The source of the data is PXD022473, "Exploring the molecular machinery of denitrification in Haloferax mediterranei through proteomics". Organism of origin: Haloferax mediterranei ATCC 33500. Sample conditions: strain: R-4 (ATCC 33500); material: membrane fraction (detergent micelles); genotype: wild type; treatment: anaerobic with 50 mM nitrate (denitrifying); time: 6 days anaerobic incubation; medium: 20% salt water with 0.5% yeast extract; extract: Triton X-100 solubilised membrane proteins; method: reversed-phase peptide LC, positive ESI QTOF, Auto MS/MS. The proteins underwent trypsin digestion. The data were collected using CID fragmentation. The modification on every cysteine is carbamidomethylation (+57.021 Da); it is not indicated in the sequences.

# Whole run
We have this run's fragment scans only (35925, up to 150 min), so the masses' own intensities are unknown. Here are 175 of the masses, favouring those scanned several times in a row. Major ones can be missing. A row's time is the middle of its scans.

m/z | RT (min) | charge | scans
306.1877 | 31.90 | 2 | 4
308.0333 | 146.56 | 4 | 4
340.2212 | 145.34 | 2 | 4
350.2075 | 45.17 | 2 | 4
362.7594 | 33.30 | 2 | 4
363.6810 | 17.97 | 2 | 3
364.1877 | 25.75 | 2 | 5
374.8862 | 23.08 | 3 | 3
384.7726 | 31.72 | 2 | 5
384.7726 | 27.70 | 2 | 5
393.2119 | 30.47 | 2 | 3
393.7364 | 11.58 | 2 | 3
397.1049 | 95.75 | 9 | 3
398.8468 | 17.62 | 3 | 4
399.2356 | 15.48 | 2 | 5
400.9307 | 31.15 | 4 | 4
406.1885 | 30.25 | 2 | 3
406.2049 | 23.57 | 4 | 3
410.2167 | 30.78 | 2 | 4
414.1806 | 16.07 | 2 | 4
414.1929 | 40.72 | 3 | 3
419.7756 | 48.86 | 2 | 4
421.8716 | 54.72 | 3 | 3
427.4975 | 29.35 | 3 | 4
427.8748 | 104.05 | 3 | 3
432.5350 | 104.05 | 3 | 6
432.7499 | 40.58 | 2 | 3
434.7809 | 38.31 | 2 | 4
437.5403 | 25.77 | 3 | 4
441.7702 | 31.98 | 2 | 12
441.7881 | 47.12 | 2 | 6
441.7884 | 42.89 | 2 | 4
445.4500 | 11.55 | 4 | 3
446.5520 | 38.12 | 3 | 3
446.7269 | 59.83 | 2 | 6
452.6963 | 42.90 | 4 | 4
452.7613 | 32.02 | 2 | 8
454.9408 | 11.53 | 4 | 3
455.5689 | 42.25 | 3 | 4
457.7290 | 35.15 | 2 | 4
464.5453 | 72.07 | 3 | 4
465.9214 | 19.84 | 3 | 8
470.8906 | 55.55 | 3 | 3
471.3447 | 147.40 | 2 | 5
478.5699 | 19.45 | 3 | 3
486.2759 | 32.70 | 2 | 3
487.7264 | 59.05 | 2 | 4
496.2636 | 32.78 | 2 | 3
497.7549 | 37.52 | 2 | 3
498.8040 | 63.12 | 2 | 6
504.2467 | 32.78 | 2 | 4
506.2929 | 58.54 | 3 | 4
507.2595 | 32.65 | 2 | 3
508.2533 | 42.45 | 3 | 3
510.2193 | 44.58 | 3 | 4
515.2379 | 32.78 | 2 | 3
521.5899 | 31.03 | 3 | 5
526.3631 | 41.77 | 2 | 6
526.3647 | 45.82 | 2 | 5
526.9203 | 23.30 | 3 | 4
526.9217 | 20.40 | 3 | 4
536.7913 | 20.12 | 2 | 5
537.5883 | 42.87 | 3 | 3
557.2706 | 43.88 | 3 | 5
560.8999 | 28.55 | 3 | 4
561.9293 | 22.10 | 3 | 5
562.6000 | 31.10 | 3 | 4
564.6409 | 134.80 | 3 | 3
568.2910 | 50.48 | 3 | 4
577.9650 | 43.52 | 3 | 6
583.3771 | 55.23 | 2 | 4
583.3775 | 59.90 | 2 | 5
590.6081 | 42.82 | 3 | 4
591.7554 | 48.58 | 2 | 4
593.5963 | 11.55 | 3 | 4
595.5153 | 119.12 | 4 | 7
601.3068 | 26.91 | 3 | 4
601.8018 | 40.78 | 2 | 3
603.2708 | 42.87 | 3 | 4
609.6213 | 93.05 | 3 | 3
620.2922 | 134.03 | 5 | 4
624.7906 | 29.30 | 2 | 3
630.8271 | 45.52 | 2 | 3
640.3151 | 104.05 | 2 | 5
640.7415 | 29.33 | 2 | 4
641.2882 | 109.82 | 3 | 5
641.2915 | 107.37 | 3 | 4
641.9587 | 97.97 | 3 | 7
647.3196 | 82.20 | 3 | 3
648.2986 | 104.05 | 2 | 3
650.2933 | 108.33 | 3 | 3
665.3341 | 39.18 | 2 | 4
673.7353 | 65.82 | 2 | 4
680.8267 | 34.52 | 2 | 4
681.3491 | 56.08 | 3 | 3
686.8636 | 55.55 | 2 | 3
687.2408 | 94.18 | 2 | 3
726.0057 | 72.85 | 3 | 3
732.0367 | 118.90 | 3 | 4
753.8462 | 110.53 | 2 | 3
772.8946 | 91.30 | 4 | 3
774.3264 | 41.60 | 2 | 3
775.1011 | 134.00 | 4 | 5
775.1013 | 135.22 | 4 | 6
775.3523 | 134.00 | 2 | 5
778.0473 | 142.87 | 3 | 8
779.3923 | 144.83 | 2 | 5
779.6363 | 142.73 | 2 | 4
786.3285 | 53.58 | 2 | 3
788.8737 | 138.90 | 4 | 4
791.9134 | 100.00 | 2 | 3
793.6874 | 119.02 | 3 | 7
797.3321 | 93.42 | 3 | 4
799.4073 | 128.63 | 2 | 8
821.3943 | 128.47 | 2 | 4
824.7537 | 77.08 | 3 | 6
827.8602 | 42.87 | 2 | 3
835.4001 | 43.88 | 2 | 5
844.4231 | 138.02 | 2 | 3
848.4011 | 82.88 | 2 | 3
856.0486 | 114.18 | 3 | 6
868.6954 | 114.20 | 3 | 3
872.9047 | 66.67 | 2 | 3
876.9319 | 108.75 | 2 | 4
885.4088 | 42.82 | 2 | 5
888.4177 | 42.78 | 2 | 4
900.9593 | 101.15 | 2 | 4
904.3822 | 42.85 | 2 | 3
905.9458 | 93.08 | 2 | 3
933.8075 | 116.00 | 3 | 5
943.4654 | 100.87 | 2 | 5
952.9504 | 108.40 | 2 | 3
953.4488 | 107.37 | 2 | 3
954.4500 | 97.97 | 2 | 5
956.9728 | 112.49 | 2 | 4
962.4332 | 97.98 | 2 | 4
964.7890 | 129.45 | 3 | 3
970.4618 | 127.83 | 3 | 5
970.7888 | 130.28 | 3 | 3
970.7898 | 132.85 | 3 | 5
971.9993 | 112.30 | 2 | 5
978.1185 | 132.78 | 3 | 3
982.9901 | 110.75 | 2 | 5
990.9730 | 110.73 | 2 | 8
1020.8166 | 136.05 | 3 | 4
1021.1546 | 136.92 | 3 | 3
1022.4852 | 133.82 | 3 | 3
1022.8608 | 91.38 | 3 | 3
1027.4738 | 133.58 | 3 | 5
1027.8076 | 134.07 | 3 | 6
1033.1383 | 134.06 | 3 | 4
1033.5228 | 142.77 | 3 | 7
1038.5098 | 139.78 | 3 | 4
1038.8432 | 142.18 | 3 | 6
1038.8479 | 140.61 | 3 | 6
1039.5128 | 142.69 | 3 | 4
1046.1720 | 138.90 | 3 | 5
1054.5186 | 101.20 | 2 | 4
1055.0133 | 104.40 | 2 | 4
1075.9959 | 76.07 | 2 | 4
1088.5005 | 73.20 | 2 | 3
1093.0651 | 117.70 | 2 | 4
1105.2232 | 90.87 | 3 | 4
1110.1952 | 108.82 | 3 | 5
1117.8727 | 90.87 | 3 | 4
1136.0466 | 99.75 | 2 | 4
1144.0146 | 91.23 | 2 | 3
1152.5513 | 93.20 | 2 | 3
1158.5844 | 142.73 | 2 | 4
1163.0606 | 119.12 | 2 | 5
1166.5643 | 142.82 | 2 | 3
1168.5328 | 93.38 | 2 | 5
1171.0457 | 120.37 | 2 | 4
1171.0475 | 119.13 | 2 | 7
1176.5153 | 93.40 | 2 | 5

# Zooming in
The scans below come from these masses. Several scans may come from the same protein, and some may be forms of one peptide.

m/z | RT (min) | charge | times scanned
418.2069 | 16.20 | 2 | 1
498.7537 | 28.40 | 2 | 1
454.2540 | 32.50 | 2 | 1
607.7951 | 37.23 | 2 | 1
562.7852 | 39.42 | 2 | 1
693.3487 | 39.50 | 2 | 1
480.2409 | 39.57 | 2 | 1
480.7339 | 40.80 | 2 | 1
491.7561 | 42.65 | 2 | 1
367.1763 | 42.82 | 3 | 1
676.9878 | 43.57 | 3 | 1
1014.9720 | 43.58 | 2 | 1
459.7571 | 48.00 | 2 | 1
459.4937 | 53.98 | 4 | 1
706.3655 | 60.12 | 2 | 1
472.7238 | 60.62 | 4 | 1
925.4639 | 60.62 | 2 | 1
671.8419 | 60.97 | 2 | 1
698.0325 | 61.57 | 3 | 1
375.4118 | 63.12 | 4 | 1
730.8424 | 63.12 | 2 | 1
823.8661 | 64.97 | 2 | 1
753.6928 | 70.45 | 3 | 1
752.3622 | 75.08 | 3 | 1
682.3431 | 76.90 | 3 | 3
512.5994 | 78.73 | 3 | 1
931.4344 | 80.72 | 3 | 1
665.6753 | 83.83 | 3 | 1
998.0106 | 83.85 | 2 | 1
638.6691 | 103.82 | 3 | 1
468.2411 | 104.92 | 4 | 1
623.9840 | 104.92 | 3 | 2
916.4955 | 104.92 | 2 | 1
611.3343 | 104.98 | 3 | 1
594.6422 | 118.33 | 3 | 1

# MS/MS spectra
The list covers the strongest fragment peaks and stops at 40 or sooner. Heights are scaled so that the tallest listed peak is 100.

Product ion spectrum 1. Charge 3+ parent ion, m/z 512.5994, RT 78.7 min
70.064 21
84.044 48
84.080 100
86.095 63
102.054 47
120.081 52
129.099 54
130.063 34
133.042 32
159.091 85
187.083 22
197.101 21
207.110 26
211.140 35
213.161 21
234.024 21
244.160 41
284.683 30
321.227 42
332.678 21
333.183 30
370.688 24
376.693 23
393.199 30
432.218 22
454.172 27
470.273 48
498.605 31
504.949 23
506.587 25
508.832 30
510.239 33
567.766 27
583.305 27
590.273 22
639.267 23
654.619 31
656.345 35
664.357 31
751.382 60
Leading candidate: KPIMWESFCLPK - 90%
Peak identities:
70.064 21 imm P
84.044 48 imm E-H2O
84.080 100 imm K-NH3
86.095 63 imm L/I
102.054 47 imm E
120.081 52 imm F
129.099 54 ?
130.063 34 ?
133.042 32 imm C(cam)
159.091 85 imm W
187.083 22 ?
197.101 21 ?
207.110 26 ?
211.140 35 ?
213.161 21 ?
234.024 21 ?
244.160 41 ?
284.683 30 ?
321.227 42 b3-H2O
332.678 21 y5++
333.183 30 ?
370.688 24 ?
376.693 23 ?
393.199 30 b6++
432.218 22 ?
454.172 27 ?
470.273 48 b4
498.605 31 ?
504.949 23 ?
506.587 25 prec-H2O+++
508.832 30 ?
510.239 33 ?
567.766 27 ?
583.305 27 ?
590.273 22 b9++
639.267 23 ?
654.619 31 ?
656.345 35 ?
664.357 31 y5
751.382 60 y6

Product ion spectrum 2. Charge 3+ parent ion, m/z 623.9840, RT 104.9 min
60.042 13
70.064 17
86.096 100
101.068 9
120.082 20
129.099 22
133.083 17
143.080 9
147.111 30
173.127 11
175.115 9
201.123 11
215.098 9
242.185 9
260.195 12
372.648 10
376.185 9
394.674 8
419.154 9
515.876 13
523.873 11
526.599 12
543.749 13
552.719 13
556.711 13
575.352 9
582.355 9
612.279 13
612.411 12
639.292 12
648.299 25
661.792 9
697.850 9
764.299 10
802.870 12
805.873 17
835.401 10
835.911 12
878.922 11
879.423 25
Leading candidate: LSFEVQLPEVDPAFIK with a calcium ion in place of two protons (+37.947 Da) (unlocalised) - 40%
Peak identities:
60.042 13 ?
70.064 17 imm P
86.096 100 imm L/I
101.068 9 ?
120.082 20 imm F
129.099 22 ?
133.083 17 ?
143.080 9 ?
147.111 30 y1
173.127 11 a2
175.115 9 ?
201.123 11 b2
215.098 9 ?
242.185 9 y2-H2O
260.195 12 y2
372.648 10 ?
376.185 9 ?
394.674 8 ?
419.154 9 ?
515.876 13 ?
523.873 11 ?
526.599 12 ?
543.749 13 ?
552.719 13 ?
556.711 13 ?
575.352 9 y5
582.355 9 ?
612.279 13 ?
612.411 12 ?
639.292 12 ?
648.299 25 ?
661.792 9 ?
697.850 9 ?
764.299 10 ?
802.870 12 ?
805.873 17 ?
835.401 10 y14++
835.911 12 ?
878.922 11 y15++
879.423 25 ?

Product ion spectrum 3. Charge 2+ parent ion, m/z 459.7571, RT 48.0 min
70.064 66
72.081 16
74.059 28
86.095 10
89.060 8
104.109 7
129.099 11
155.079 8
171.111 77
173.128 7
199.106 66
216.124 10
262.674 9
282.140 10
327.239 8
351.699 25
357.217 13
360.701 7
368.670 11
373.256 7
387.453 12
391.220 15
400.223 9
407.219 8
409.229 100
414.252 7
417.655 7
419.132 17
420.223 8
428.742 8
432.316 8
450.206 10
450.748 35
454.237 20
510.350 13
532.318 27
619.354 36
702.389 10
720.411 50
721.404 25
Leading candidate: TPTSIRPF - 95%
Peak identities:
70.064 66 imm P
72.081 16 ?
74.059 28 a1
86.095 10 imm L/I
89.060 8 ?
104.109 7 ?
129.099 11 ?
155.079 8 ?
171.111 77 a2
173.128 7 ?
199.106 66 b2
216.124 10 ?
262.674 9 ?
282.140 10 b3-H2O
327.239 8 ?
351.699 25 y6-H2O++
357.217 13 ?
360.701 7 y6++
368.670 11 ?
373.256 7 ?
387.453 12 ?
391.220 15 ?
400.223 9 y7-H2O++
407.219 8 ?
409.229 100 y7++
414.252 7 ?
417.655 7 ?
419.132 17 ?
420.223 8 ?
428.742 8 ?
432.316 8 ?
450.206 10 ?
450.748 35 prec-H2O++
454.237 20 ?
510.350 13 ?
532.318 27 y4
619.354 36 y5
702.389 10 y6-H2O
720.411 50 y6
721.404 25 ?

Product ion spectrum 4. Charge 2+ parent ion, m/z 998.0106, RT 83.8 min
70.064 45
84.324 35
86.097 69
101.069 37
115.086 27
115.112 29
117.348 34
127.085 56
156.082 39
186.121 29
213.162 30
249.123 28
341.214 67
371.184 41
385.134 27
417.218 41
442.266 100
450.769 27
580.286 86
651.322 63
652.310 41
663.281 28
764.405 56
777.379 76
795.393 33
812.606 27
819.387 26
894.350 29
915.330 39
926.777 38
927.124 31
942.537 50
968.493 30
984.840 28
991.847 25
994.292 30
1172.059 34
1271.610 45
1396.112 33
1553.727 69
Leading candidate: VIQTPNAFCSILAYNQR - 99%
Peak identities:
70.064 45 imm P
84.324 35 ?
86.097 69 imm L/I
101.069 37 imm Q
115.086 27 ?
115.112 29 ?
117.348 34 ?
127.085 56 ?
156.082 39 ?
186.121 29 ?
213.162 30 b2
249.123 28 ?
341.214 67 b3
371.184 41 ?
385.134 27 ?
417.218 41 y3
442.266 100 b4
450.769 27 ?
580.286 86 y4
651.322 63 y5
652.310 41 ?
663.281 28 ?
764.405 56 y6
777.379 76 y13++
795.393 33 ?
812.606 27 ?
819.387 26 y14-NH3++
894.350 29 ?
915.330 39 ?
926.777 38 ?
927.124 31 ?
942.537 50 ?
968.493 30 ?
984.840 28 ?
991.847 25 ?
994.292 30 ?
1172.059 34 ?
1271.610 45 y10
1396.112 33 ?
1553.727 69 y13

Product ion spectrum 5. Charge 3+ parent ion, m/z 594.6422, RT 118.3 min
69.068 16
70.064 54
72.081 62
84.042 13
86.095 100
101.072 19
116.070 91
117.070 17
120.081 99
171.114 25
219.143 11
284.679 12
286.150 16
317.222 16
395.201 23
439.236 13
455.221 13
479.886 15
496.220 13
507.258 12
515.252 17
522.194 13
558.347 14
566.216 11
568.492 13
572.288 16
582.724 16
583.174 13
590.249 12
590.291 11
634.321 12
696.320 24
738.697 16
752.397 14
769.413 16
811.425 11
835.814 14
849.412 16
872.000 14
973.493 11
Leading candidate: QELLADVFGILSHDQP - 35%
Peak identities:
69.068 16 ?
70.064 54 imm P
72.081 62 imm V
84.042 13 ?
86.095 100 imm L/I
101.072 19 a1
116.070 91 y1
117.070 17 ?
120.081 99 imm F
171.114 25 internal GI
219.143 11 ?
284.679 12 ?
286.150 16 ?
317.222 16 ?
395.201 23 ?
439.236 13 ?
455.221 13 ?
479.886 15 ?
496.220 13 y4
507.258 12 y9++
515.252 17 ?
522.194 13 ?
558.347 14 ?
566.216 11 y5-NH3
568.492 13 ?
572.288 16 ?
582.724 16 ?
583.174 13 ?
590.249 12 ?
590.291 11 ?
634.321 12 ?
696.320 24 y6
738.697 16 ?
752.397 14 b7-NH3
769.413 16 b7
811.425 11 ?
835.814 14 ?
849.412 16 y8-NH3
872.000 14 ?
973.493 11 b9

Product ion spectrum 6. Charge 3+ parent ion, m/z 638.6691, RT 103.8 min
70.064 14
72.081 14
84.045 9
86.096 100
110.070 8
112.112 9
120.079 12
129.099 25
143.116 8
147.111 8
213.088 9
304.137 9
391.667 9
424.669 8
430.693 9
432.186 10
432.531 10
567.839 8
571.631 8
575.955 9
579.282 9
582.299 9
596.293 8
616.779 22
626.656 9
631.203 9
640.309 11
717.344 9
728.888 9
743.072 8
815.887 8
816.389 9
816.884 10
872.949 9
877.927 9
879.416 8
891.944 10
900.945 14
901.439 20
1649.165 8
Leading candidate: none found

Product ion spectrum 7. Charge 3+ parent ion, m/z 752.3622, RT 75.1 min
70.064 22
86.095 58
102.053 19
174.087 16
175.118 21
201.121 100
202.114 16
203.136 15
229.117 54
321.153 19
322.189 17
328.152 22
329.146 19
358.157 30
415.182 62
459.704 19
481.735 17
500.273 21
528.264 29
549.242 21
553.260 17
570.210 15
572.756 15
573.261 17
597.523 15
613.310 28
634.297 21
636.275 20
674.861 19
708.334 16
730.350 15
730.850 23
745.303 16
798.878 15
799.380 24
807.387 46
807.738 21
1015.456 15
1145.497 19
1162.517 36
Leading candidate: DIEGINPGPSIGYNSQQYFR - 99%
Peak identities:
70.064 22 imm P
86.095 58 imm L/I
102.053 19 ?
174.087 16 ?
175.118 21 y1
201.121 100 a2
202.114 16 ?
203.136 15 ?
229.117 54 b2
321.153 19 ?
322.189 17 y2
328.152 22 ?
329.146 19 ?
358.157 30 b3
415.182 62 b4
459.704 19 ?
481.735 17 ?
500.273 21 a5
528.264 29 b5
549.242 21 ?
553.260 17 y8++
570.210 15 ?
572.756 15 y9-H2O++
573.261 17 y9-NH3++
597.523 15 ?
613.310 28 y4
634.297 21 ?
636.275 20 ?
674.861 19 ?
708.334 16 ?
730.350 15 y12++
730.850 23 y12++ 13C
745.303 16 ?
798.878 15 y14-NH3++
799.380 24 y14-NH3++ 13C
807.387 46 y14++
807.738 21 ?
1015.456 15 ?
1145.497 19 y9-NH3
1162.517 36 y9

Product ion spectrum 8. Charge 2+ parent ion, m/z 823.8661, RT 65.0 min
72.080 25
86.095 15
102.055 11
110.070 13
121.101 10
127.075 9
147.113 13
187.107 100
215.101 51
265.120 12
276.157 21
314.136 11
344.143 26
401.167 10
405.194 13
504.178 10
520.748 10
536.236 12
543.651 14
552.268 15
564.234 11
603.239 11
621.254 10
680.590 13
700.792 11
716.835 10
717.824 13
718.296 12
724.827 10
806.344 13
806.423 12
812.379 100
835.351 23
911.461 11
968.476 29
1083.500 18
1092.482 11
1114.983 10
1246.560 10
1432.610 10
Leading candidate: DVEGYDGVPYFEEK - 99%
Peak identities:
72.080 25 imm V
86.095 15 ?
102.055 11 imm E
110.070 13 ?
121.101 10 ?
127.075 9 ?
147.113 13 y1
187.107 100 a2
215.101 51 b2
265.120 12 ?
276.157 21 y2
314.136 11 ?
344.143 26 b3
401.167 10 b4
405.194 13 y3
504.178 10 ?
520.748 10 ?
536.236 12 a5
543.651 14 ?
552.268 15 y4
564.234 11 b5
603.239 11 ?
621.254 10 ?
680.590 13 ?
700.792 11 ?
716.835 10 ?
717.824 13 ?
718.296 12 ?
724.827 10 ?
806.344 13 ?
806.423 12 ?
812.379 100 y6
835.351 23 b8
911.461 11 y7
968.476 29 y8
1083.500 18 y9
1092.482 11 ?
1114.983 10 ?
1246.560 10 y10
1432.610 10 y12

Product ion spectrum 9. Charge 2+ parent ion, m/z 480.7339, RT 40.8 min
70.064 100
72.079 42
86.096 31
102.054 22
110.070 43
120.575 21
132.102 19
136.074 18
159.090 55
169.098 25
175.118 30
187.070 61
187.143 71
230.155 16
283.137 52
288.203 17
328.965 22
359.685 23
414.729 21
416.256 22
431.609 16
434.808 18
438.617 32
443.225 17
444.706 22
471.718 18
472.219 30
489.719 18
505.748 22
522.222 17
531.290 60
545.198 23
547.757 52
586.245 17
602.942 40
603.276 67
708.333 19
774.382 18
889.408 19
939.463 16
Leading candidate: AN(deam)GWDQLR - 99%
Peak identities:
70.064 100 ?
72.079 42 ?
86.096 31 imm L/I
102.054 22 ?
110.070 43 ?
120.575 21 ?
132.102 19 ?
136.074 18 ?
159.090 55 imm W
169.098 25 ?
175.118 30 y1
187.070 61 b2
187.143 71 ?
230.155 16 ?
283.137 52 ?
288.203 17 y2
328.965 22 ?
359.685 23 ?
414.729 21 ?
416.256 22 y3
431.609 16 ?
434.808 18 ?
438.617 32 ?
443.225 17 ?
444.706 22 ?
471.718 18 prec-H2O++
472.219 30 prec-NH3++
489.719 18 ?
505.748 22 ?
522.222 17 ?
531.290 60 y4
545.198 23 b5
547.757 52 ?
586.245 17 ?
602.942 40 ?
603.276 67 ?
708.333 19 ?
774.382 18 y6
889.408 19 y7
939.463 16 ?

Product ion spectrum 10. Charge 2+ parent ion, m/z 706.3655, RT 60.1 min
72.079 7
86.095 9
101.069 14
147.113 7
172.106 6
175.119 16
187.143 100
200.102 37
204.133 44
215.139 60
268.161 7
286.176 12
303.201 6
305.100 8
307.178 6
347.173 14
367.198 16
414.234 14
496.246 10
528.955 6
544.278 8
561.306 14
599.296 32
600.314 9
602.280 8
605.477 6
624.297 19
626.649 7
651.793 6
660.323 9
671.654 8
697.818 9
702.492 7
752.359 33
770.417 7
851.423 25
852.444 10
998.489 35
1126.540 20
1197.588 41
Leading candidate: TIAQFVQQEYGK - 99%
Peak identities:
72.079 7 imm V
86.095 9 imm L/I
101.069 14 imm Q
147.113 7 y1
172.106 6 internal AQ-CO
175.119 16 ?
187.143 100 a2
200.102 37 internal AQ
204.133 44 y2
215.139 60 b2
268.161 7 b3-H2O
286.176 12 b3
303.201 6 ?
305.100 8 ?
307.178 6 ?
347.173 14 internal AQF
367.198 16 y3
414.234 14 b4
496.246 10 y4
528.955 6 ?
544.278 8 b5-NH3
561.306 14 b5
599.296 32 y10++
600.314 9 ?
602.280 8 ?
605.477 6 ?
624.297 19 y5
626.649 7 ?
651.793 6 ?
660.323 9 ?
671.654 8 ?
697.818 9 ?
702.492 7 ?
752.359 33 y6
770.417 7 b7-H2O
851.423 25 y7
852.444 10 ?
998.489 35 y8
1126.540 20 y9
1197.588 41 y10

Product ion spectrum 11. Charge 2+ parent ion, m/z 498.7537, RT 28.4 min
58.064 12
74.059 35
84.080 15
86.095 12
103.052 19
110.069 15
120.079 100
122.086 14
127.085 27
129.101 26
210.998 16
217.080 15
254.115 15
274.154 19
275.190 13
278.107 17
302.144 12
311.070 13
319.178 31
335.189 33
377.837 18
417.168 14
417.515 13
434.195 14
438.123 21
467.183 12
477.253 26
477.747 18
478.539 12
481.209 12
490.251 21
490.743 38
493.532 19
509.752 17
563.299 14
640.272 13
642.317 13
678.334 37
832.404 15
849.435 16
Leading candidate: FK(carb)DLDSTK - 90%
Peak identities:
58.064 12 ?
74.059 35 imm T
84.080 15 imm K-NH3
86.095 12 imm L/I
103.052 19 ?
110.069 15 ?
120.079 100 imm F
122.086 14 ?
127.085 27 ?
129.101 26 y1-H2O
210.998 16 ?
217.080 15 ?
254.115 15 ?
274.154 19 ?
275.190 13 ?
278.107 17 ?
302.144 12 b2-NH3
311.070 13 ?
319.178 31 b2
335.189 33 y3
377.837 18 ?
417.168 14 ?
417.515 13 ?
434.195 14 b3
438.123 21 ?
467.183 12 ?
477.253 26 ?
477.747 18 ?
478.539 12 ?
481.209 12 ?
490.251 21 ?
490.743 38 ?
493.532 19 ?
509.752 17 ?
563.299 14 y5
640.272 13 ?
642.317 13 ?
678.334 37 y6
832.404 15 y7-NH3
849.435 16 y7

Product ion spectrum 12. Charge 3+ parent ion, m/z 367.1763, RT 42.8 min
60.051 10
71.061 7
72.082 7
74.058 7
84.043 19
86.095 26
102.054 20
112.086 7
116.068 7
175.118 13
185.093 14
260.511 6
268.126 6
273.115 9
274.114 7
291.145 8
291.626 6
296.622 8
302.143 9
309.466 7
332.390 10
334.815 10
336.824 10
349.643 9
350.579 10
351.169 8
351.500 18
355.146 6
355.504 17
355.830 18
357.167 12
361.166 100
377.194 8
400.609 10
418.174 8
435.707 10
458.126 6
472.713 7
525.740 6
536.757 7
Leading candidate: unknown

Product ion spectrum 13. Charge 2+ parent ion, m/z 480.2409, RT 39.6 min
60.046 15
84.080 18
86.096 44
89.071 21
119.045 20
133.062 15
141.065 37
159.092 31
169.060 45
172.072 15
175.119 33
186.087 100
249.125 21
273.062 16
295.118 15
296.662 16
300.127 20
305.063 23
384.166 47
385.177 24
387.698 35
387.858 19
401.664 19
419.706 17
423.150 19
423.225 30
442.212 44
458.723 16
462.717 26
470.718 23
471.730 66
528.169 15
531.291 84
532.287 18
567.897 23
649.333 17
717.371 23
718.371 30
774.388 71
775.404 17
Relative to scan 9, this peptide measures about 0.99 Da lighter. Recurring here: that scan's y1, y4 and y6. Shifted by that mass: that scan's b2 to 186.087.
Leading candidate: ANGWDQLR - 98%
Peak identities:
60.046 15 ?
84.080 18 ?
86.096 44 imm L/I
89.071 21 ?
119.045 20 ?
133.062 15 ?
141.065 37 ?
159.092 31 imm W
169.060 45 b2-NH3
172.072 15 internal NG
175.119 33 y1
186.087 100 b2
249.125 21 ?
273.062 16 ?
295.118 15 ?
296.662 16 ?
300.127 20 ?
305.063 23 ?
384.166 47 ?
385.177 24 ?
387.698 35 y6++
387.858 19 ?
401.664 19 ?
419.706 17 ?
423.150 19 ?
423.225 30 ?
442.212 44 ?
458.723 16 ?
462.717 26 ?
470.718 23 ?
471.730 66 prec-NH3++
528.169 15 ?
531.291 84 y4
532.287 18 ?
567.897 23 ?
649.333 17 ?
717.371 23 y5
718.371 30 ?
774.388 71 y6
775.404 17 ?

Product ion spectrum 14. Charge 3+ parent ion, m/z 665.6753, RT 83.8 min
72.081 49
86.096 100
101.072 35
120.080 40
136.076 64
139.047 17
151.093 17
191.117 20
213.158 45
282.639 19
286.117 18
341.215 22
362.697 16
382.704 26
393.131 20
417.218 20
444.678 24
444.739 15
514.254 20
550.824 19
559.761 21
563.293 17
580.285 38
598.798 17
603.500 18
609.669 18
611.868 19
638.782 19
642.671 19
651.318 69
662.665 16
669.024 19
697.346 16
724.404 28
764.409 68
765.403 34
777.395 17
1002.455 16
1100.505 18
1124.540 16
The same neutral mass as scan 4, in a different charge state and at about the same time. The peaks in common include that scan's b2, b3, y3, y4, y5, y6 and y13++.
Leading candidate: VIQTPNAFCSILAYNQR - 99%
Peak identities:
72.081 49 imm V
86.096 100 imm L/I
101.072 35 imm Q
120.080 40 imm F
136.076 64 imm Y
139.047 17 ?
151.093 17 ?
191.117 20 ?
213.158 45 b2
282.639 19 ?
286.117 18 ?
341.215 22 b3
362.697 16 ?
382.704 26 y6++
393.131 20 ?
417.218 20 y3
444.678 24 ?
444.739 15 ?
514.254 20 ?
550.824 19 ?
559.761 21 ?
563.293 17 ?
580.285 38 y4
598.798 17 ?
603.500 18 ?
609.669 18 ?
611.868 19 ?
638.782 19 ?
642.671 19 ?
651.318 69 y5
662.665 16 ?
669.024 19 ?
697.346 16 ?
724.404 28 b7
764.409 68 y6
765.403 34 ?
777.395 17 y13++
1002.455 16 ?
1100.505 18 b10-H2O
1124.540 16 y9

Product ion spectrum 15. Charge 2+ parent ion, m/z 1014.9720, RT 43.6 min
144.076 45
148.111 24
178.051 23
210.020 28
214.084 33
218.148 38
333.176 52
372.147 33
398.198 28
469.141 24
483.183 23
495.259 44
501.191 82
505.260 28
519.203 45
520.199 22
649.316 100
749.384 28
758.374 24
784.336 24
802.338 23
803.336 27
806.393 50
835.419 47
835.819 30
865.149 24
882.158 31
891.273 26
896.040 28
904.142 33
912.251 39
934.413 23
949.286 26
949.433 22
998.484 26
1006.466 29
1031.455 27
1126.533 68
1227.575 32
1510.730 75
Leading candidate: GESGSTPSVTGAYSVGSATDAK - 90%
Peak identities:
144.076 45 ?
148.111 24 ?
178.051 23 ?
210.020 28 ?
214.084 33 ?
218.148 38 y2
333.176 52 y3
372.147 33 ?
398.198 28 ?
469.141 24 ?
483.183 23 ?
495.259 44 ?
501.191 82 b6-H2O
505.260 28 y5
519.203 45 b6
520.199 22 ?
649.316 100 y7
749.384 28 ?
758.374 24 ?
784.336 24 b9-H2O
802.338 23 ?
803.336 27 ?
806.393 50 y17++
835.419 47 y9
835.819 30 ?
865.149 24 ?
882.158 31 ?
891.273 26 ?
896.040 28 ?
904.142 33 ?
912.251 39 ?
934.413 23 ?
949.286 26 ?
949.433 22 ?
998.484 26 y10
1006.466 29 prec-NH3++
1031.455 27 b12
1126.533 68 y12
1227.575 32 y13
1510.730 75 y16

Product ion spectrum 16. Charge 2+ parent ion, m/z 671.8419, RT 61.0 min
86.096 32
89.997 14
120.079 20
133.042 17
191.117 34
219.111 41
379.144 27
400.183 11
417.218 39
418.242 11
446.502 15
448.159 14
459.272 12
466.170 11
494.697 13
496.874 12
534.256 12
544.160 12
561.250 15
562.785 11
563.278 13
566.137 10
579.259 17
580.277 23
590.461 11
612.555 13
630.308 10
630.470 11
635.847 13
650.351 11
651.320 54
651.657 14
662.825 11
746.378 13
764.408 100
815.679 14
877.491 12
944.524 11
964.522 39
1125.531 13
Against scan 14, the neutral mass is about 652.33 Da lighter. The peaks in common include scan 14's y3, y4, y5 and y6.
Leading candidate: AFCSILAYNQR - 90%
Peak identities:
86.096 32 imm L/I
89.997 14 ?
120.079 20 imm F
133.042 17 imm C(cam)
191.117 34 a2
219.111 41 b2
379.144 27 b3
400.183 11 ?
417.218 39 y3
418.242 11 ?
446.502 15 ?
448.159 14 b4-H2O
459.272 12 ?
466.170 11 b4
494.697 13 ?
496.874 12 ?
534.256 12 ?
544.160 12 ?
561.250 15 b5-H2O
562.785 11 y9++
563.278 13 ?
566.137 10 ?
579.259 17 b5
580.277 23 y4
590.461 11 ?
612.555 13 ?
630.308 10 ?
630.470 11 ?
635.847 13 ?
650.351 11 ?
651.320 54 y5
651.657 14 ?
662.825 11 prec-H2O++
746.378 13 ?
764.408 100 y6
815.679 14 ?
877.491 12 y7
944.524 11 ?
964.522 39 y8
1125.531 13 ?

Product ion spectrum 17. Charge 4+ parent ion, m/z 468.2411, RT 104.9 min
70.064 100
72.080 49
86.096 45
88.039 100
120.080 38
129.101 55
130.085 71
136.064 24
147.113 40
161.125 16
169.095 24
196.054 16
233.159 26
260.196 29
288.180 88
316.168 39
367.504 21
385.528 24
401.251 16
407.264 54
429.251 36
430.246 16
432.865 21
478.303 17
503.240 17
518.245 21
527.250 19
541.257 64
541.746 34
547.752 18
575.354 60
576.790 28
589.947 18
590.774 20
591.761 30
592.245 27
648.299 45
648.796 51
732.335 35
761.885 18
Leading candidate: LSFEVQLPEVDPAFIK, carrying a potassium ion in place of a proton (+37.956 Da) at an undetermined site - 40%
Peak identities:
70.064 100 imm P
72.080 49 imm V
86.096 45 imm L/I
88.039 100 imm D
120.080 38 imm F
129.101 55 y1-H2O
130.085 71 y1-NH3
136.064 24 ?
147.113 40 y1
161.125 16 ?
169.095 24 internal PA
196.054 16 ?
233.159 26 ?
260.196 29 y2
288.180 88 y5++
316.168 39 internal PAF
367.504 21 ?
385.528 24 ?
401.251 16 ?
407.264 54 y3
429.251 36 internal PAFI
430.246 16 ?
432.865 21 ?
478.303 17 y4
503.240 17 ?
518.245 21 y9-H2O++
527.250 19 y9++
541.257 64 ?
541.746 34 ?
547.752 18 ?
575.354 60 y5
576.790 28 ?
589.947 18 ?
590.774 20 ?
591.761 30 ?
592.245 27 ?
648.299 45 ?
648.796 51 ?
732.335 35 ?
761.885 18 y13++

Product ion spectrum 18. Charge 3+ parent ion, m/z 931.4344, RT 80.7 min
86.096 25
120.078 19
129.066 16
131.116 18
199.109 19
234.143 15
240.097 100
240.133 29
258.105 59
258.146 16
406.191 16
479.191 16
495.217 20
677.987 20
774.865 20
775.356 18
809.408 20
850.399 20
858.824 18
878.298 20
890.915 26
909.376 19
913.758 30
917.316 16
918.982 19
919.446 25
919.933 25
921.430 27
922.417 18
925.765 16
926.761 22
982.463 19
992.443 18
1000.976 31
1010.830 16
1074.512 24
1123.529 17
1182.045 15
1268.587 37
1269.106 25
Leading candidate: EQATTNFYGYRPSENIAGMLDEASK - 90%
Peak identities:
86.096 25 imm L/I
120.078 19 imm F
129.066 16 internal AG
131.116 18 ?
199.109 19 ?
234.143 15 y2
240.097 100 b2-H2O
240.133 29 ?
258.105 59 b2
258.146 16 ?
406.191 16 ?
479.191 16 ?
495.217 20 ?
677.987 20 ?
774.865 20 ?
775.356 18 y7-H2O
809.408 20 y15++
850.399 20 y8
858.824 18 ?
878.298 20 ?
890.915 26 y16++
909.376 19 ?
913.758 30 ?
917.316 16 ?
918.982 19 ?
919.446 25 y17++
919.933 25 ?
921.430 27 y9
922.417 18 ?
925.765 16 prec-NH3+++
926.761 22 ?
982.463 19 ?
992.443 18 y18-NH3++
1000.976 31 y18++
1010.830 16 ?
1074.512 24 y19++
1123.529 17 ?
1182.045 15 y21++
1268.587 37 ?
1269.106 25 ?

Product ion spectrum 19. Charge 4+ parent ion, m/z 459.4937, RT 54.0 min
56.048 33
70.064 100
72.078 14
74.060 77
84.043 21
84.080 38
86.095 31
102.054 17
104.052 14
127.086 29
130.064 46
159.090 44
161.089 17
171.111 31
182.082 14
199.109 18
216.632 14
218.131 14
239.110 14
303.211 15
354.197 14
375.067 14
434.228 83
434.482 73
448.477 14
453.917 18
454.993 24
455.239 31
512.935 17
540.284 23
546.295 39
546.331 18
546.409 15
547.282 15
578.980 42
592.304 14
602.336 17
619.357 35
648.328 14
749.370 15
Leading candidate: TPTSIRPFWTSEEKR - 90%
Peak identities:
56.048 33 ?
70.064 100 imm P
72.078 14 ?
74.060 77 a1
84.043 21 imm E-H2O
84.080 38 imm K-NH3
86.095 31 imm L/I
102.054 17 imm E
104.052 14 ?
127.086 29 ?
130.064 46 ?
159.090 44 imm W
161.089 17 ?
171.111 31 a2
182.082 14 ?
199.109 18 b2
216.632 14 y3++
218.131 14 ?
239.110 14 ?
303.211 15 y2
354.197 14 ?
375.067 14 ?
434.228 83 y14++++
434.482 73 y14++++ 13C
448.477 14 ?
453.917 18 ?
454.993 24 prec-H2O++++
455.239 31 prec-NH3++++
512.935 17 ?
540.284 23 ?
546.295 39 y13+++
546.331 18 ?
546.409 15 ?
547.282 15 ?
578.980 42 ?
592.304 14 ?
602.336 17 ?
619.357 35 ?
648.328 14 y5
749.370 15 y6

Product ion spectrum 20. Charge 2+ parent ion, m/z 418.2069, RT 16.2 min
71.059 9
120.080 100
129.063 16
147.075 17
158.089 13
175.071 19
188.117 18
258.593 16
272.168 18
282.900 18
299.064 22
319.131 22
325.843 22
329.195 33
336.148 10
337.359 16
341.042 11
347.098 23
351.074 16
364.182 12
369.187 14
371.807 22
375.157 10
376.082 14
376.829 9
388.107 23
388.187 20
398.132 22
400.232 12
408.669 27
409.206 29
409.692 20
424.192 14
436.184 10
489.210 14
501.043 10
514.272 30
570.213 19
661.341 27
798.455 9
Leading candidate: SSFNAGPR - 99%
Peak identities:
71.059 9 ?
120.080 100 imm F
129.063 16 ?
147.075 17 a2
158.089 13 y1-NH3
175.071 19 b2
188.117 18 ?
258.593 16 ?
272.168 18 y2
282.900 18 ?
299.064 22 ?
319.131 22 ?
325.843 22 ?
329.195 33 y3
336.148 10 ?
337.359 16 ?
341.042 11 ?
347.098 23 ?
351.074 16 ?
364.182 12 ?
369.187 14 ?
371.807 22 ?
375.157 10 ?
376.082 14 ?
376.829 9 ?
388.107 23 ?
388.187 20 ?
398.132 22 ?
400.232 12 y4
408.669 27 ?
409.206 29 prec-H2O++
409.692 20 prec-NH3++
424.192 14 ?
436.184 10 b4
489.210 14 b5-H2O
501.043 10 ?
514.272 30 y5
570.213 19 ?
661.341 27 y6
798.455 9 ?

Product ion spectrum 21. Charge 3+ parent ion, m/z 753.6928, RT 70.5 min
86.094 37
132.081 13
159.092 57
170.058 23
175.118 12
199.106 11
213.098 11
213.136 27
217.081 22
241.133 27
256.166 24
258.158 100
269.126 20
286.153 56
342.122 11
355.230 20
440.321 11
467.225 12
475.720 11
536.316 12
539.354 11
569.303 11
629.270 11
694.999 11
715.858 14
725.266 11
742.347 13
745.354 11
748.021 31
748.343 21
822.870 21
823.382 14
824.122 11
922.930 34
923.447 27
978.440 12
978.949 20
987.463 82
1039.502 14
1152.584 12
Leading candidate: WVESIDTDDKQNYEFTLR - 90%
Peak identities:
86.094 37 imm L/I
132.081 13 ?
159.092 57 imm W
170.058 23 ?
175.118 12 y1
199.106 11 ?
213.098 11 ?
213.136 27 ?
217.081 22 internal ES
241.133 27 ?
256.166 24 ?
258.158 100 a2
269.126 20 ?
286.153 56 b2
342.122 11 ?
355.230 20 ?
440.321 11 ?
467.225 12 ?
475.720 11 ?
536.316 12 y4
539.354 11 ?
569.303 11 ?
629.270 11 ?
694.999 11 ?
715.858 14 ?
725.266 11 ?
742.347 13 ?
745.354 11 ?
748.021 31 ?
748.343 21 ?
822.870 21 y13++
823.382 14 ?
824.122 11 ?
922.930 34 y15++
923.447 27 ?
978.440 12 y16-H2O++
978.949 20 y16-H2O++ 13C
987.463 82 ?
1039.502 14 ?
1152.584 12 ?

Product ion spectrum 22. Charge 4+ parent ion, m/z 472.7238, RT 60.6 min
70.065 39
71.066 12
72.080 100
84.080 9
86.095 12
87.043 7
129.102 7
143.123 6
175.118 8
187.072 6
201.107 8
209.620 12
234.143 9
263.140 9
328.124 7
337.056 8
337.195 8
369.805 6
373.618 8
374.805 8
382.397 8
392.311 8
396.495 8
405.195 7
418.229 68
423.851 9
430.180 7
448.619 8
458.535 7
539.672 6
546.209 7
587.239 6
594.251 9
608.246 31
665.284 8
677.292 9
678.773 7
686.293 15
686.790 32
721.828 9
Leading candidate: not identified

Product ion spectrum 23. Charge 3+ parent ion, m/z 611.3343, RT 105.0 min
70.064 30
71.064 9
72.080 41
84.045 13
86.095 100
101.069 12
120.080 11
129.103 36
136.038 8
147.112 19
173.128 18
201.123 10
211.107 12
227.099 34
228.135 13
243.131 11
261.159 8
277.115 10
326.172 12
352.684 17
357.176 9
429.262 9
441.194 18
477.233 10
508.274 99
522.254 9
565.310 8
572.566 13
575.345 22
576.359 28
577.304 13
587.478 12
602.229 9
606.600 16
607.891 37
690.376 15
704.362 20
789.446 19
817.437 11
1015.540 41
Leading candidate: LSFEVQLPEVDPAFIK - 99%
Peak identities:
70.064 30 imm P
71.064 9 ?
72.080 41 imm V
84.045 13 imm E-H2O
86.095 100 imm L/I
101.069 12 imm Q
120.080 11 imm F
129.103 36 y1-H2O
136.038 8 ?
147.112 19 y1
173.128 18 a2
201.123 10 b2
211.107 12 ?
227.099 34 internal PE
228.135 13 internal VQ
243.131 11 ?
261.159 8 internal FI
277.115 10 internal FE
326.172 12 ?
352.684 17 ?
357.176 9 internal EVQ
429.262 9 ?
441.194 18 internal PEVD
477.233 10 b4
508.274 99 y9++
522.254 9 ?
565.310 8 ?
572.566 13 ?
575.345 22 y5
576.359 28 ?
577.304 13 ?
587.478 12 ?
602.229 9 ?
606.600 16 ?
607.891 37 ?
690.376 15 y6
704.362 20 b6
789.446 19 y7
817.437 11 b7
1015.540 41 y9

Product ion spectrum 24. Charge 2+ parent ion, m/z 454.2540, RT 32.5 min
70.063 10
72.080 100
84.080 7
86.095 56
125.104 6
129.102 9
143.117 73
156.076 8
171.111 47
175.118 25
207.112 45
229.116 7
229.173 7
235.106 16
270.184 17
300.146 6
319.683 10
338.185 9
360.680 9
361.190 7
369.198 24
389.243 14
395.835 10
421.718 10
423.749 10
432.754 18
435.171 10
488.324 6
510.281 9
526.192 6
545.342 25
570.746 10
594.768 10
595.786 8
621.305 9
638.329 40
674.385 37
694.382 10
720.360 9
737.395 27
Leading candidate: GLVEK(carb)YR - 85%
Peak identities:
70.063 10 ?
72.080 100 imm V
84.080 7 ?
86.095 56 imm L/I
125.104 6 ?
129.102 9 ?
143.117 73 a2
156.076 8 ?
171.111 47 b2
175.118 25 y1
207.112 45 ?
229.116 7 internal VE
229.173 7 ?
235.106 16 ?
270.184 17 b3
300.146 6 ?
319.683 10 ?
338.185 9 y2
360.680 9 ?
361.190 7 ?
369.198 24 y5++
389.243 14 ?
395.835 10 ?
421.718 10 ?
423.749 10 ?
432.754 18 ?
435.171 10 ?
488.324 6 ?
510.281 9 ?
526.192 6 ?
545.342 25 ?
570.746 10 ?
594.768 10 ?
595.786 8 ?
621.305 9 y4-NH3
638.329 40 y4
674.385 37 ?
694.382 10 ?
720.360 9 y5-NH3
737.395 27 y5

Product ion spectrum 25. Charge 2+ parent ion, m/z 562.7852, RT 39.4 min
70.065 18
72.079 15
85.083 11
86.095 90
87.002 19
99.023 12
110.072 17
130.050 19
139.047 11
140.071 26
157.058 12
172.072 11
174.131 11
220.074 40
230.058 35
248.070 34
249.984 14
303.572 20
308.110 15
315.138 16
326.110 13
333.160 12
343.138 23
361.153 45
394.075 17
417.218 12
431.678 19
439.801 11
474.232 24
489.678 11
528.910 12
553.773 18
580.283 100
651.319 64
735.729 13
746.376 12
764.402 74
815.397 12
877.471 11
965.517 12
Relative to scan 16, this peptide measures about 218.11 Da lighter. The peaks in common include that scan's y3, y4, y5 and y6. Shifted by that mass: scan 16's b5 to 361.153 (b3 here).
Leading candidate: CSILAYNQR - 90%
Peak identities:
70.065 18 ?
72.079 15 ?
85.083 11 ?
86.095 90 imm L/I
87.002 19 ?
99.023 12 ?
110.072 17 ?
130.050 19 ?
139.047 11 ?
140.071 26 ?
157.058 12 ?
172.072 11 ?
174.131 11 ?
220.074 40 a2
230.058 35 b2-H2O
248.070 34 b2
249.984 14 ?
303.572 20 ?
308.110 15 ?
315.138 16 ?
326.110 13 ?
333.160 12 a3
343.138 23 b3-H2O
361.153 45 b3
394.075 17 ?
417.218 12 y3
431.678 19 ?
439.801 11 ?
474.232 24 b4
489.678 11 ?
528.910 12 ?
553.773 18 prec-H2O++
580.283 100 y4
651.319 64 y5
735.729 13 ?
746.376 12 ?
764.402 74 y6
815.397 12 ?
877.471 11 ?
965.517 12 ?

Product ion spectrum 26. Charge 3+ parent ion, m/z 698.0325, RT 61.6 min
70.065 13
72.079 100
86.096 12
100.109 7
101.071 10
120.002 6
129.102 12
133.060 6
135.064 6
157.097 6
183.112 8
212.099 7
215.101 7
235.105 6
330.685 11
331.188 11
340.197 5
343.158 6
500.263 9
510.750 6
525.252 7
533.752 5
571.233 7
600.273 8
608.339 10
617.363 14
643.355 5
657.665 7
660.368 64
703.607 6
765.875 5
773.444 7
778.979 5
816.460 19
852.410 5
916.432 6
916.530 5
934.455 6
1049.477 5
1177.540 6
Leading candidate: LSAFETGEVDQVGVPSSK(carb)AK - 35%
Peak identities:
70.065 13 imm P
72.079 100 imm V
86.096 12 imm L/I
100.109 7 ?
101.071 10 imm Q
120.002 6 ?
129.102 12 y1-H2O
133.060 6 ?
135.064 6 ?
157.097 6 internal VG
183.112 8 b2-H2O
212.099 7 ?
215.101 7 internal VD
235.105 6 ?
330.685 11 y6++
331.188 11 ?
340.197 5 ?
343.158 6 ?
500.263 9 ?
510.750 6 ?
525.252 7 ?
533.752 5 ?
571.233 7 ?
600.273 8 ?
608.339 10 ?
617.363 14 ?
643.355 5 ?
657.665 7 ?
660.368 64 y6
703.607 6 ?
765.875 5 ?
773.444 7 ?
778.979 5 ?
816.460 19 y8
852.410 5 ?
916.432 6 b9-H2O
916.530 5 ?
934.455 6 b9
1049.477 5 b10
1177.540 6 b11

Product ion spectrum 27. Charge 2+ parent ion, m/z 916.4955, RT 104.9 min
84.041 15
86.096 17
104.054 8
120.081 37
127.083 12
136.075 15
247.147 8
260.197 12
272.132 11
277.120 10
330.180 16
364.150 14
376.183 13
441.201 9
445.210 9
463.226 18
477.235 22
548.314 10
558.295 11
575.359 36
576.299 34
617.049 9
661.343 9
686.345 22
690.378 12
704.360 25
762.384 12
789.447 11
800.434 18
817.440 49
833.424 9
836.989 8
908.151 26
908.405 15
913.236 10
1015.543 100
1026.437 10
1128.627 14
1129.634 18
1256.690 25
Same neutral mass as scan 23, in a different charge state and at about the same time. The peaks in common include that scan's b4, b6, b7, y5, y6, y7 and y9.
Leading candidate: LSFEVQLPEVDPAFIK - 99%
Peak identities:
84.041 15 ?
86.096 17 imm L/I
104.054 8 ?
120.081 37 imm F
127.083 12 ?
136.075 15 ?
247.147 8 ?
260.197 12 y2
272.132 11 ?
277.120 10 internal FE
330.180 16 b3-H2O
364.150 14 internal SFE
376.183 13 internal FEV
441.201 9 ?
445.210 9 ?
463.226 18 ?
477.235 22 b4
548.314 10 ?
558.295 11 b5-H2O
575.359 36 y5
576.299 34 b5
617.049 9 ?
661.343 9 ?
686.345 22 b6-H2O
690.378 12 y6
704.360 25 b6
762.384 12 ?
789.447 11 y7
800.434 18 b7-NH3
817.440 49 b7
833.424 9 ?
836.989 8 ?
908.151 26 ?
908.405 15 ?
913.236 10 ?
1015.543 100 y9
1026.437 10 ?
1128.627 14 y10
1129.634 18 y10 13C
1256.690 25 y11

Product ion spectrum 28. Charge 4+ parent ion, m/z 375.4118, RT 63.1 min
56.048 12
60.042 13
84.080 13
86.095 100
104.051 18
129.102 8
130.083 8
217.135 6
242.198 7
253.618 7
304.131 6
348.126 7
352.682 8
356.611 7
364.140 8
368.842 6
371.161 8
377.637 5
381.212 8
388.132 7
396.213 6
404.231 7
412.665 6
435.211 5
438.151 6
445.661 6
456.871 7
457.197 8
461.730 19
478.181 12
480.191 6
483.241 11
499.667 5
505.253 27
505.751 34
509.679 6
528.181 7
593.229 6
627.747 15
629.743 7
Leading candidate: unknown

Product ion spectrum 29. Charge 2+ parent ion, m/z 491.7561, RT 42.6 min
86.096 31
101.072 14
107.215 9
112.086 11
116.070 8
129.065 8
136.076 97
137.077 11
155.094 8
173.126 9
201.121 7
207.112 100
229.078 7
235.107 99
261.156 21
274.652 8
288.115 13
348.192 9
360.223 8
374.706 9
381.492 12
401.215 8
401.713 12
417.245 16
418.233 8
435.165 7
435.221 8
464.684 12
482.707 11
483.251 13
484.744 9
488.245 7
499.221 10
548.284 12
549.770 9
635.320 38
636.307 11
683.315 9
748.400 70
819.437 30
Leading candidate: YALSMGVNK - 99%
Peak identities:
86.096 31 imm L/I
101.072 14 ?
107.215 9 ?
112.086 11 ?
116.070 8 ?
129.065 8 ?
136.076 97 imm Y
137.077 11 ?
155.094 8 ?
173.126 9 ?
201.121 7 ?
207.112 100 a2
229.078 7 ?
235.107 99 b2
261.156 21 y2
274.652 8 ?
288.115 13 ?
348.192 9 b3
360.223 8 y3
374.706 9 y7++
381.492 12 ?
401.215 8 y8-H2O++
401.713 12 y8-NH3++
417.245 16 y4
418.233 8 ?
435.165 7 ?
435.221 8 b4
464.684 12 ?
482.707 11 ?
483.251 13 ?
484.744 9 ?
488.245 7 ?
499.221 10 ?
548.284 12 y5
549.770 9 ?
635.320 38 y6
636.307 11 ?
683.315 9 ?
748.400 70 y7
819.437 30 y8

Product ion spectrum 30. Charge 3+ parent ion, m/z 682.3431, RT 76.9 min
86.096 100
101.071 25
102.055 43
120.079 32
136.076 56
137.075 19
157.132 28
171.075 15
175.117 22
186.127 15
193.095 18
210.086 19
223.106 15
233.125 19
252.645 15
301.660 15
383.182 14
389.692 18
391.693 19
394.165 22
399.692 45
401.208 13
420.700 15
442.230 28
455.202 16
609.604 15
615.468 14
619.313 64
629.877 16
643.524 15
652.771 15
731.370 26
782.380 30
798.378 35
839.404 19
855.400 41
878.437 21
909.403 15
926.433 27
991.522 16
Leading candidate: AIQEITYSGNLGPYTFDR - 60%
Peak identities:
86.096 100 imm L/I
101.071 25 imm Q
102.055 43 imm E
120.079 32 imm F
136.076 56 imm Y
137.075 19 ?
157.132 28 a2
171.075 15 ?
175.117 22 y1
186.127 15 ?
193.095 18 ?
210.086 19 ?
223.106 15 ?
233.125 19 ?
252.645 15 ?
301.660 15 ?
383.182 14 ?
389.692 18 ?
391.693 19 ?
394.165 22 ?
399.692 45 y6++
401.208 13 ?
420.700 15 ?
442.230 28 b4
455.202 16 ?
609.604 15 ?
615.468 14 ?
619.313 64 ?
629.877 16 ?
643.524 15 ?
652.771 15 ?
731.370 26 ?
782.380 30 ?
798.378 35 y6
839.404 19 ?
855.400 41 y7
878.437 21 ?
909.403 15 ?
926.433 27 ?
991.522 16 ?

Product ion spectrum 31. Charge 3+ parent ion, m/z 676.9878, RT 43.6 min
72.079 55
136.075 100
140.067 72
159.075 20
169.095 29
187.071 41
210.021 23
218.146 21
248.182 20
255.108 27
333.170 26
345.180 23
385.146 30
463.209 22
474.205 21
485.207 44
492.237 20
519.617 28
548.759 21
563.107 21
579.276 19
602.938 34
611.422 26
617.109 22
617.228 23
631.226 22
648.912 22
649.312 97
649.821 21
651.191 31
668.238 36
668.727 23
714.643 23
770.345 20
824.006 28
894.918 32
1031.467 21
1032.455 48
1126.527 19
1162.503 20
The same neutral mass as scan 15, in a different charge state and at about the same time. The peaks in common include scan 15's b12, y2, y3, y7 and y12.
Leading candidate: GESGSTPSVTGAYSVGSATDAK - 60%
Peak identities:
72.079 55 imm V
136.075 100 imm Y
140.067 72 ?
159.075 20 a2
169.095 29 ?
187.071 41 b2
210.021 23 ?
218.146 21 y2
248.182 20 ?
255.108 27 ?
333.170 26 y3
345.180 23 ?
385.146 30 ?
463.209 22 ?
474.205 21 ?
485.207 44 ?
492.237 20 ?
519.617 28 ?
548.759 21 ?
563.107 21 ?
579.276 19 ?
602.938 34 ?
611.422 26 ?
617.109 22 ?
617.228 23 ?
631.226 22 ?
648.912 22 ?
649.312 97 y7
649.821 21 ?
651.191 31 ?
668.238 36 ?
668.727 23 ?
714.643 23 ?
770.345 20 ?
824.006 28 ?
894.918 32 ?
1031.467 21 b12
1032.455 48 ?
1126.527 19 y12
1162.503 20 ?

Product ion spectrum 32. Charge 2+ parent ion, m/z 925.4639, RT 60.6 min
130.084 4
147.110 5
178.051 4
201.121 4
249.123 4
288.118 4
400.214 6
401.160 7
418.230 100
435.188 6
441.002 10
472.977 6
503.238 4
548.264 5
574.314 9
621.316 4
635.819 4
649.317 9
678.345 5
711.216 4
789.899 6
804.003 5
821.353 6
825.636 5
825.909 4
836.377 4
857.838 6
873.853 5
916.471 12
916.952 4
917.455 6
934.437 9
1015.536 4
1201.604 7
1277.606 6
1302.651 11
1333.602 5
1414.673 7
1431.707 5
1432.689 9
Leading candidate: LSAFETGEVDQVGVPSSK - 99%
Peak identities:
130.084 4 y1-NH3
147.110 5 y1
178.051 4 ?
201.121 4 b2
249.123 4 ?
288.118 4 internal ETG
400.214 6 y4-H2O
401.160 7 ?
418.230 100 y4
435.188 6 internal SAFE
441.002 10 ?
472.977 6 ?
503.238 4 ?
548.264 5 b5
574.314 9 y6
621.316 4 ?
635.819 4 ?
649.317 9 b6
678.345 5 ?
711.216 4 ?
789.899 6 y15++
804.003 5 ?
821.353 6 ?
825.636 5 ?
825.909 4 ?
836.377 4 ?
857.838 6 ?
873.853 5 ?
916.471 12 y9
916.952 4 prec-NH3++
917.455 6 prec-NH3++ 13C
934.437 9 b9
1015.536 4 y10
1201.604 7 y12
1277.606 6 ?
1302.651 11 y13
1333.602 5 b13
1414.673 7 b14-H2O
1431.707 5 y14
1432.689 9 b14

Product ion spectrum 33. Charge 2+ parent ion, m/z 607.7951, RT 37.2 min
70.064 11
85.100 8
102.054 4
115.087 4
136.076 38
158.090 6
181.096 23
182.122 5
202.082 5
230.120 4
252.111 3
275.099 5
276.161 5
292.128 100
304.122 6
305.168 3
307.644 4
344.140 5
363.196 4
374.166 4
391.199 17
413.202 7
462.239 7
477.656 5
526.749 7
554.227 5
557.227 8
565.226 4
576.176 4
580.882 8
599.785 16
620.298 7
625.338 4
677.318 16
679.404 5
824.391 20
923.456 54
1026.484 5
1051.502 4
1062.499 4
Leading candidate: YQVFGEQSTR - 99%
Peak identities:
70.064 11 ?
85.100 8 ?
102.054 4 imm E
115.087 4 ?
136.076 38 imm Y
158.090 6 y1-NH3
181.096 23 ?
182.122 5 ?
202.082 5 ?
230.120 4 ?
252.111 3 ?
275.099 5 b2-NH3
276.161 5 y2
292.128 100 b2
304.122 6 ?
305.168 3 ?
307.644 4 ?
344.140 5 ?
363.196 4 y3
374.166 4 b3-NH3
391.199 17 b3
413.202 7 ?
462.239 7 y8++
477.656 5 ?
526.749 7 ?
554.227 5 ?
557.227 8 ?
565.226 4 ?
576.176 4 ?
580.882 8 ?
599.785 16 ?
620.298 7 y5
625.338 4 ?
677.318 16 y6
679.404 5 ?
824.391 20 y7
923.456 54 y8
1026.484 5 ?
1051.502 4 y9
1062.499 4 ?

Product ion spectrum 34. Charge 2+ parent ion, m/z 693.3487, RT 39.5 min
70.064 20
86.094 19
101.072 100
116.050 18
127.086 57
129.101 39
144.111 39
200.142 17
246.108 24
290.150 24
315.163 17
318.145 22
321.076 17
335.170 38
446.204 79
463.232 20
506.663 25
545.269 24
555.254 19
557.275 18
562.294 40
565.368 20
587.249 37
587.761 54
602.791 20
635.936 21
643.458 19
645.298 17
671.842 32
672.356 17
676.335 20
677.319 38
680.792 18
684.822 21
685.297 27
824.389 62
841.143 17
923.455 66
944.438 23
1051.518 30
Leading candidate: K(carb)YQVFGEQSTR - 35%
Peak identities:
70.064 20 ?
86.094 19 ?
101.072 100 imm Q
116.050 18 ?
127.086 57 ?
129.101 39 ?
144.111 39 a1
200.142 17 ?
246.108 24 ?
290.150 24 ?
315.163 17 ?
318.145 22 b2-NH3
321.076 17 ?
335.170 38 b2
446.204 79 b3-NH3
463.232 20 b3
506.663 25 ?
545.269 24 b4-NH3
555.254 19 ?
557.275 18 ?
562.294 40 b4
565.368 20 ?
587.249 37 ?
587.761 54 ?
602.791 20 ?
635.936 21 ?
643.458 19 ?
645.298 17 ?
671.842 32 ?
672.356 17 ?
676.335 20 ?
677.319 38 y6
680.792 18 ?
684.822 21 prec-NH3++
685.297 27 ?
824.389 62 y7
841.143 17 ?
923.455 66 y8
944.438 23 ?
1051.518 30 y9

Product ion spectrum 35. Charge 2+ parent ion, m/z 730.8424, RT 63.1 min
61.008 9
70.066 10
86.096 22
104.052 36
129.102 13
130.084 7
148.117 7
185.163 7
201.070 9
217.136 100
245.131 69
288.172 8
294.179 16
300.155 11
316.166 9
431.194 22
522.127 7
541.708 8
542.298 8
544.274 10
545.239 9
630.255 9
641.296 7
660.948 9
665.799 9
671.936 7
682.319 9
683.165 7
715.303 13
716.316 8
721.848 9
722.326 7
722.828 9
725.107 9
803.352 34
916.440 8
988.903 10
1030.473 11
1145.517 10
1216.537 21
Leading candidate: MLADNLSGDYSFK - 99%
Peak identities:
61.008 9 ?
70.066 10 ?
86.096 22 imm L/I
104.052 36 imm M
129.102 13 y1-H2O
130.084 7 y1-NH3
148.117 7 ?
185.163 7 ?
201.070 9 ?
217.136 100 a2
245.131 69 b2
288.172 8 a3
294.179 16 y2
300.155 11 internal LAD
316.166 9 b3
431.194 22 b4
522.127 7 ?
541.708 8 ?
542.298 8 ?
544.274 10 y4
545.239 9 b5
630.255 9 ?
641.296 7 b6-NH3
660.948 9 ?
665.799 9 ?
671.936 7 ?
682.319 9 ?
683.165 7 ?
715.303 13 ?
716.316 8 y6
721.848 9 prec-H2O++
722.326 7 prec-NH3++
722.828 9 prec-NH3++ 13C
725.107 9 ?
803.352 34 y7
916.440 8 y8
988.903 10 ?
1030.473 11 y9
1145.517 10 y10
1216.537 21 y11

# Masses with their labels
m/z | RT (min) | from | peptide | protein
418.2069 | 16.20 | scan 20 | SSFNAGPR | Dipeptide/oligopeptide/nickel ABC transporter periplasmic substrate-binding protein (M0J317)
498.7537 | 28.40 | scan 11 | FK(carb)DLDSTK | Dipeptide/oligopeptide/nickel ABC transporter periplasmic substrate-binding protein (M0J317)
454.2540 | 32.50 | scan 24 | GLVEK(carb)YR | Dipeptide/oligopeptide/nickel ABC transporter periplasmic substrate-binding protein (M0J317)
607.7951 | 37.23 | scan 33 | YQVFGEQSTR | Dipeptide/oligopeptide/nickel ABC transporter periplasmic substrate-binding protein (M0J317)
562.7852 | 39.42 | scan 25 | CSILAYNQR | Dipeptide/oligopeptide/nickel ABC transporter periplasmic substrate-binding protein (M0J317)
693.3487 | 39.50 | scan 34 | K(carb)YQVFGEQSTR (only a guess) | Dipeptide/oligopeptide/nickel ABC transporter periplasmic substrate-binding protein (M0J317), if the peptide is right
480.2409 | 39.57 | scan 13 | ANGWDQLR | Dipeptide/oligopeptide/nickel ABC transporter periplasmic substrate-binding protein (M0J317)
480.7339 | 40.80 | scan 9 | AN(deam)GWDQLR | Dipeptide/oligopeptide/nickel ABC transporter periplasmic substrate-binding protein (M0J317)
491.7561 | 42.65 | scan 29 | YALSMGVNK | Dipeptide/oligopeptide/nickel ABC transporter periplasmic substrate-binding protein (M0J317)
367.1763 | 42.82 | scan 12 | unassigned | -
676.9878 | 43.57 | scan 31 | GESGSTPSVTGAYSVGSATDAK (uncertain) | Dipeptide/oligopeptide/nickel ABC transporter periplasmic substrate-binding protein (M0J317), if the peptide is right
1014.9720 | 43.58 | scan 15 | GESGSTPSVTGAYSVGSATDAK | Dipeptide/oligopeptide/nickel ABC transporter periplasmic substrate-binding protein (M0J317)
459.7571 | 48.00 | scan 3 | TPTSIRPF | Dipeptide/oligopeptide/nickel ABC transporter periplasmic substrate-binding protein (M0J317)
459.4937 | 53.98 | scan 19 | TPTSIRPFWTSEEKR | Dipeptide/oligopeptide/nickel ABC transporter periplasmic substrate-binding protein (M0J317)
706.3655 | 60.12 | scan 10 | TIAQFVQQEYGK | Dipeptide/oligopeptide/nickel ABC transporter periplasmic substrate-binding protein (M0J317)
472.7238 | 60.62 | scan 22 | unassigned | -
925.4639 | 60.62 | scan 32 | LSAFETGEVDQVGVPSSK | Dipeptide/oligopeptide/nickel ABC transporter periplasmic substrate-binding protein (M0J317)
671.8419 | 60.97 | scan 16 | AFCSILAYNQR | Dipeptide/oligopeptide/nickel ABC transporter periplasmic substrate-binding protein (M0J317)
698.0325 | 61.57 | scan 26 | LSAFETGEVDQVGVPSSK(carb)AK (only a guess) | Dipeptide/oligopeptide/nickel ABC transporter periplasmic substrate-binding protein (M0J317), if the peptide is right
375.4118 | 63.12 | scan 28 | unassigned | -
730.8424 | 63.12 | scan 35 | MLADNLSGDYSFK | Dipeptide/oligopeptide/nickel ABC transporter periplasmic substrate-binding protein (M0J317)
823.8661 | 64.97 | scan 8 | DVEGYDGVPYFEEK | Dipeptide/oligopeptide/nickel ABC transporter periplasmic substrate-binding protein (M0J317)
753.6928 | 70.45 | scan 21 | WVESIDTDDKQNYEFTLR | Dipeptide/oligopeptide/nickel ABC transporter periplasmic substrate-binding protein (M0J317)
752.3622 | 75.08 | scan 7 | DIEGINPGPSIGYNSQQYFR | Dipeptide/oligopeptide/nickel ABC transporter periplasmic substrate-binding protein (M0J317)
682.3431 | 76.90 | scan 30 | AIQEITYSGNLGPYTFDR (uncertain) | Dipeptide/oligopeptide/nickel ABC transporter periplasmic substrate-binding protein (M0J317), if the peptide is right
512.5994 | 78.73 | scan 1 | KPIMWESFCLPK | Dipeptide/oligopeptide/nickel ABC transporter periplasmic substrate-binding protein (M0J317)
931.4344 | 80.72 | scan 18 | EQATTNFYGYRPSENIAGMLDEASK | Dipeptide/oligopeptide/nickel ABC transporter periplasmic substrate-binding protein (M0J317)
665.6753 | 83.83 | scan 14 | VIQTPNAFCSILAYNQR | Dipeptide/oligopeptide/nickel ABC transporter periplasmic substrate-binding protein (M0J317)
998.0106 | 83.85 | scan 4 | VIQTPNAFCSILAYNQR | Dipeptide/oligopeptide/nickel ABC transporter periplasmic substrate-binding protein (M0J317)
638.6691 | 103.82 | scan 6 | unassigned | -
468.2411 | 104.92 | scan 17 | LSFEVQLPEVDPAFIK + a potassium ion in place of a proton (+37.956 Da) (site open) (only a guess) | Dipeptide/oligopeptide/nickel ABC transporter periplasmic substrate-binding protein (M0J317), if the peptide is right
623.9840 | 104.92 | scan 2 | LSFEVQLPEVDPAFIK plus a calcium ion in place of two protons (+37.947 Da), site not determined (only a guess) | Dipeptide/oligopeptide/nickel ABC transporter periplasmic substrate-binding protein (M0J317), if the peptide is right
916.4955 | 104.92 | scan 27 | LSFEVQLPEVDPAFIK | Dipeptide/oligopeptide/nickel ABC transporter periplasmic substrate-binding protein (M0J317)
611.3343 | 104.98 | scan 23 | LSFEVQLPEVDPAFIK | Dipeptide/oligopeptide/nickel ABC transporter periplasmic substrate-binding protein (M0J317)
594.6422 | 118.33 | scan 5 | QELLADVFGILSHDQP (only a guess) | Dipeptide/oligopeptide/nickel ABC transporter periplasmic substrate-binding protein (M0J317), if the peptide is right

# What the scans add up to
- Scans 1, 3, 4, 7, 8, 9, 10, 11, 13, 14, 15, 16, 18, 19, 20, 21, 23, 24, 25, 27, 29, 32, 33 and 35: 21 peptides of Dipeptide/oligopeptide/nickel ABC transporter periplasmic substrate-binding protein (C439_05115, M0J317). These scans cover residues 67-78, 111-118, 141-180, 219-260, 296-313, 368-402, 452-465, 467-494, 498-530, 536-544 and 592-604 of its 604 residues. Scans 2, 5, 17, 26, 30, 31 and 34 may belong here too.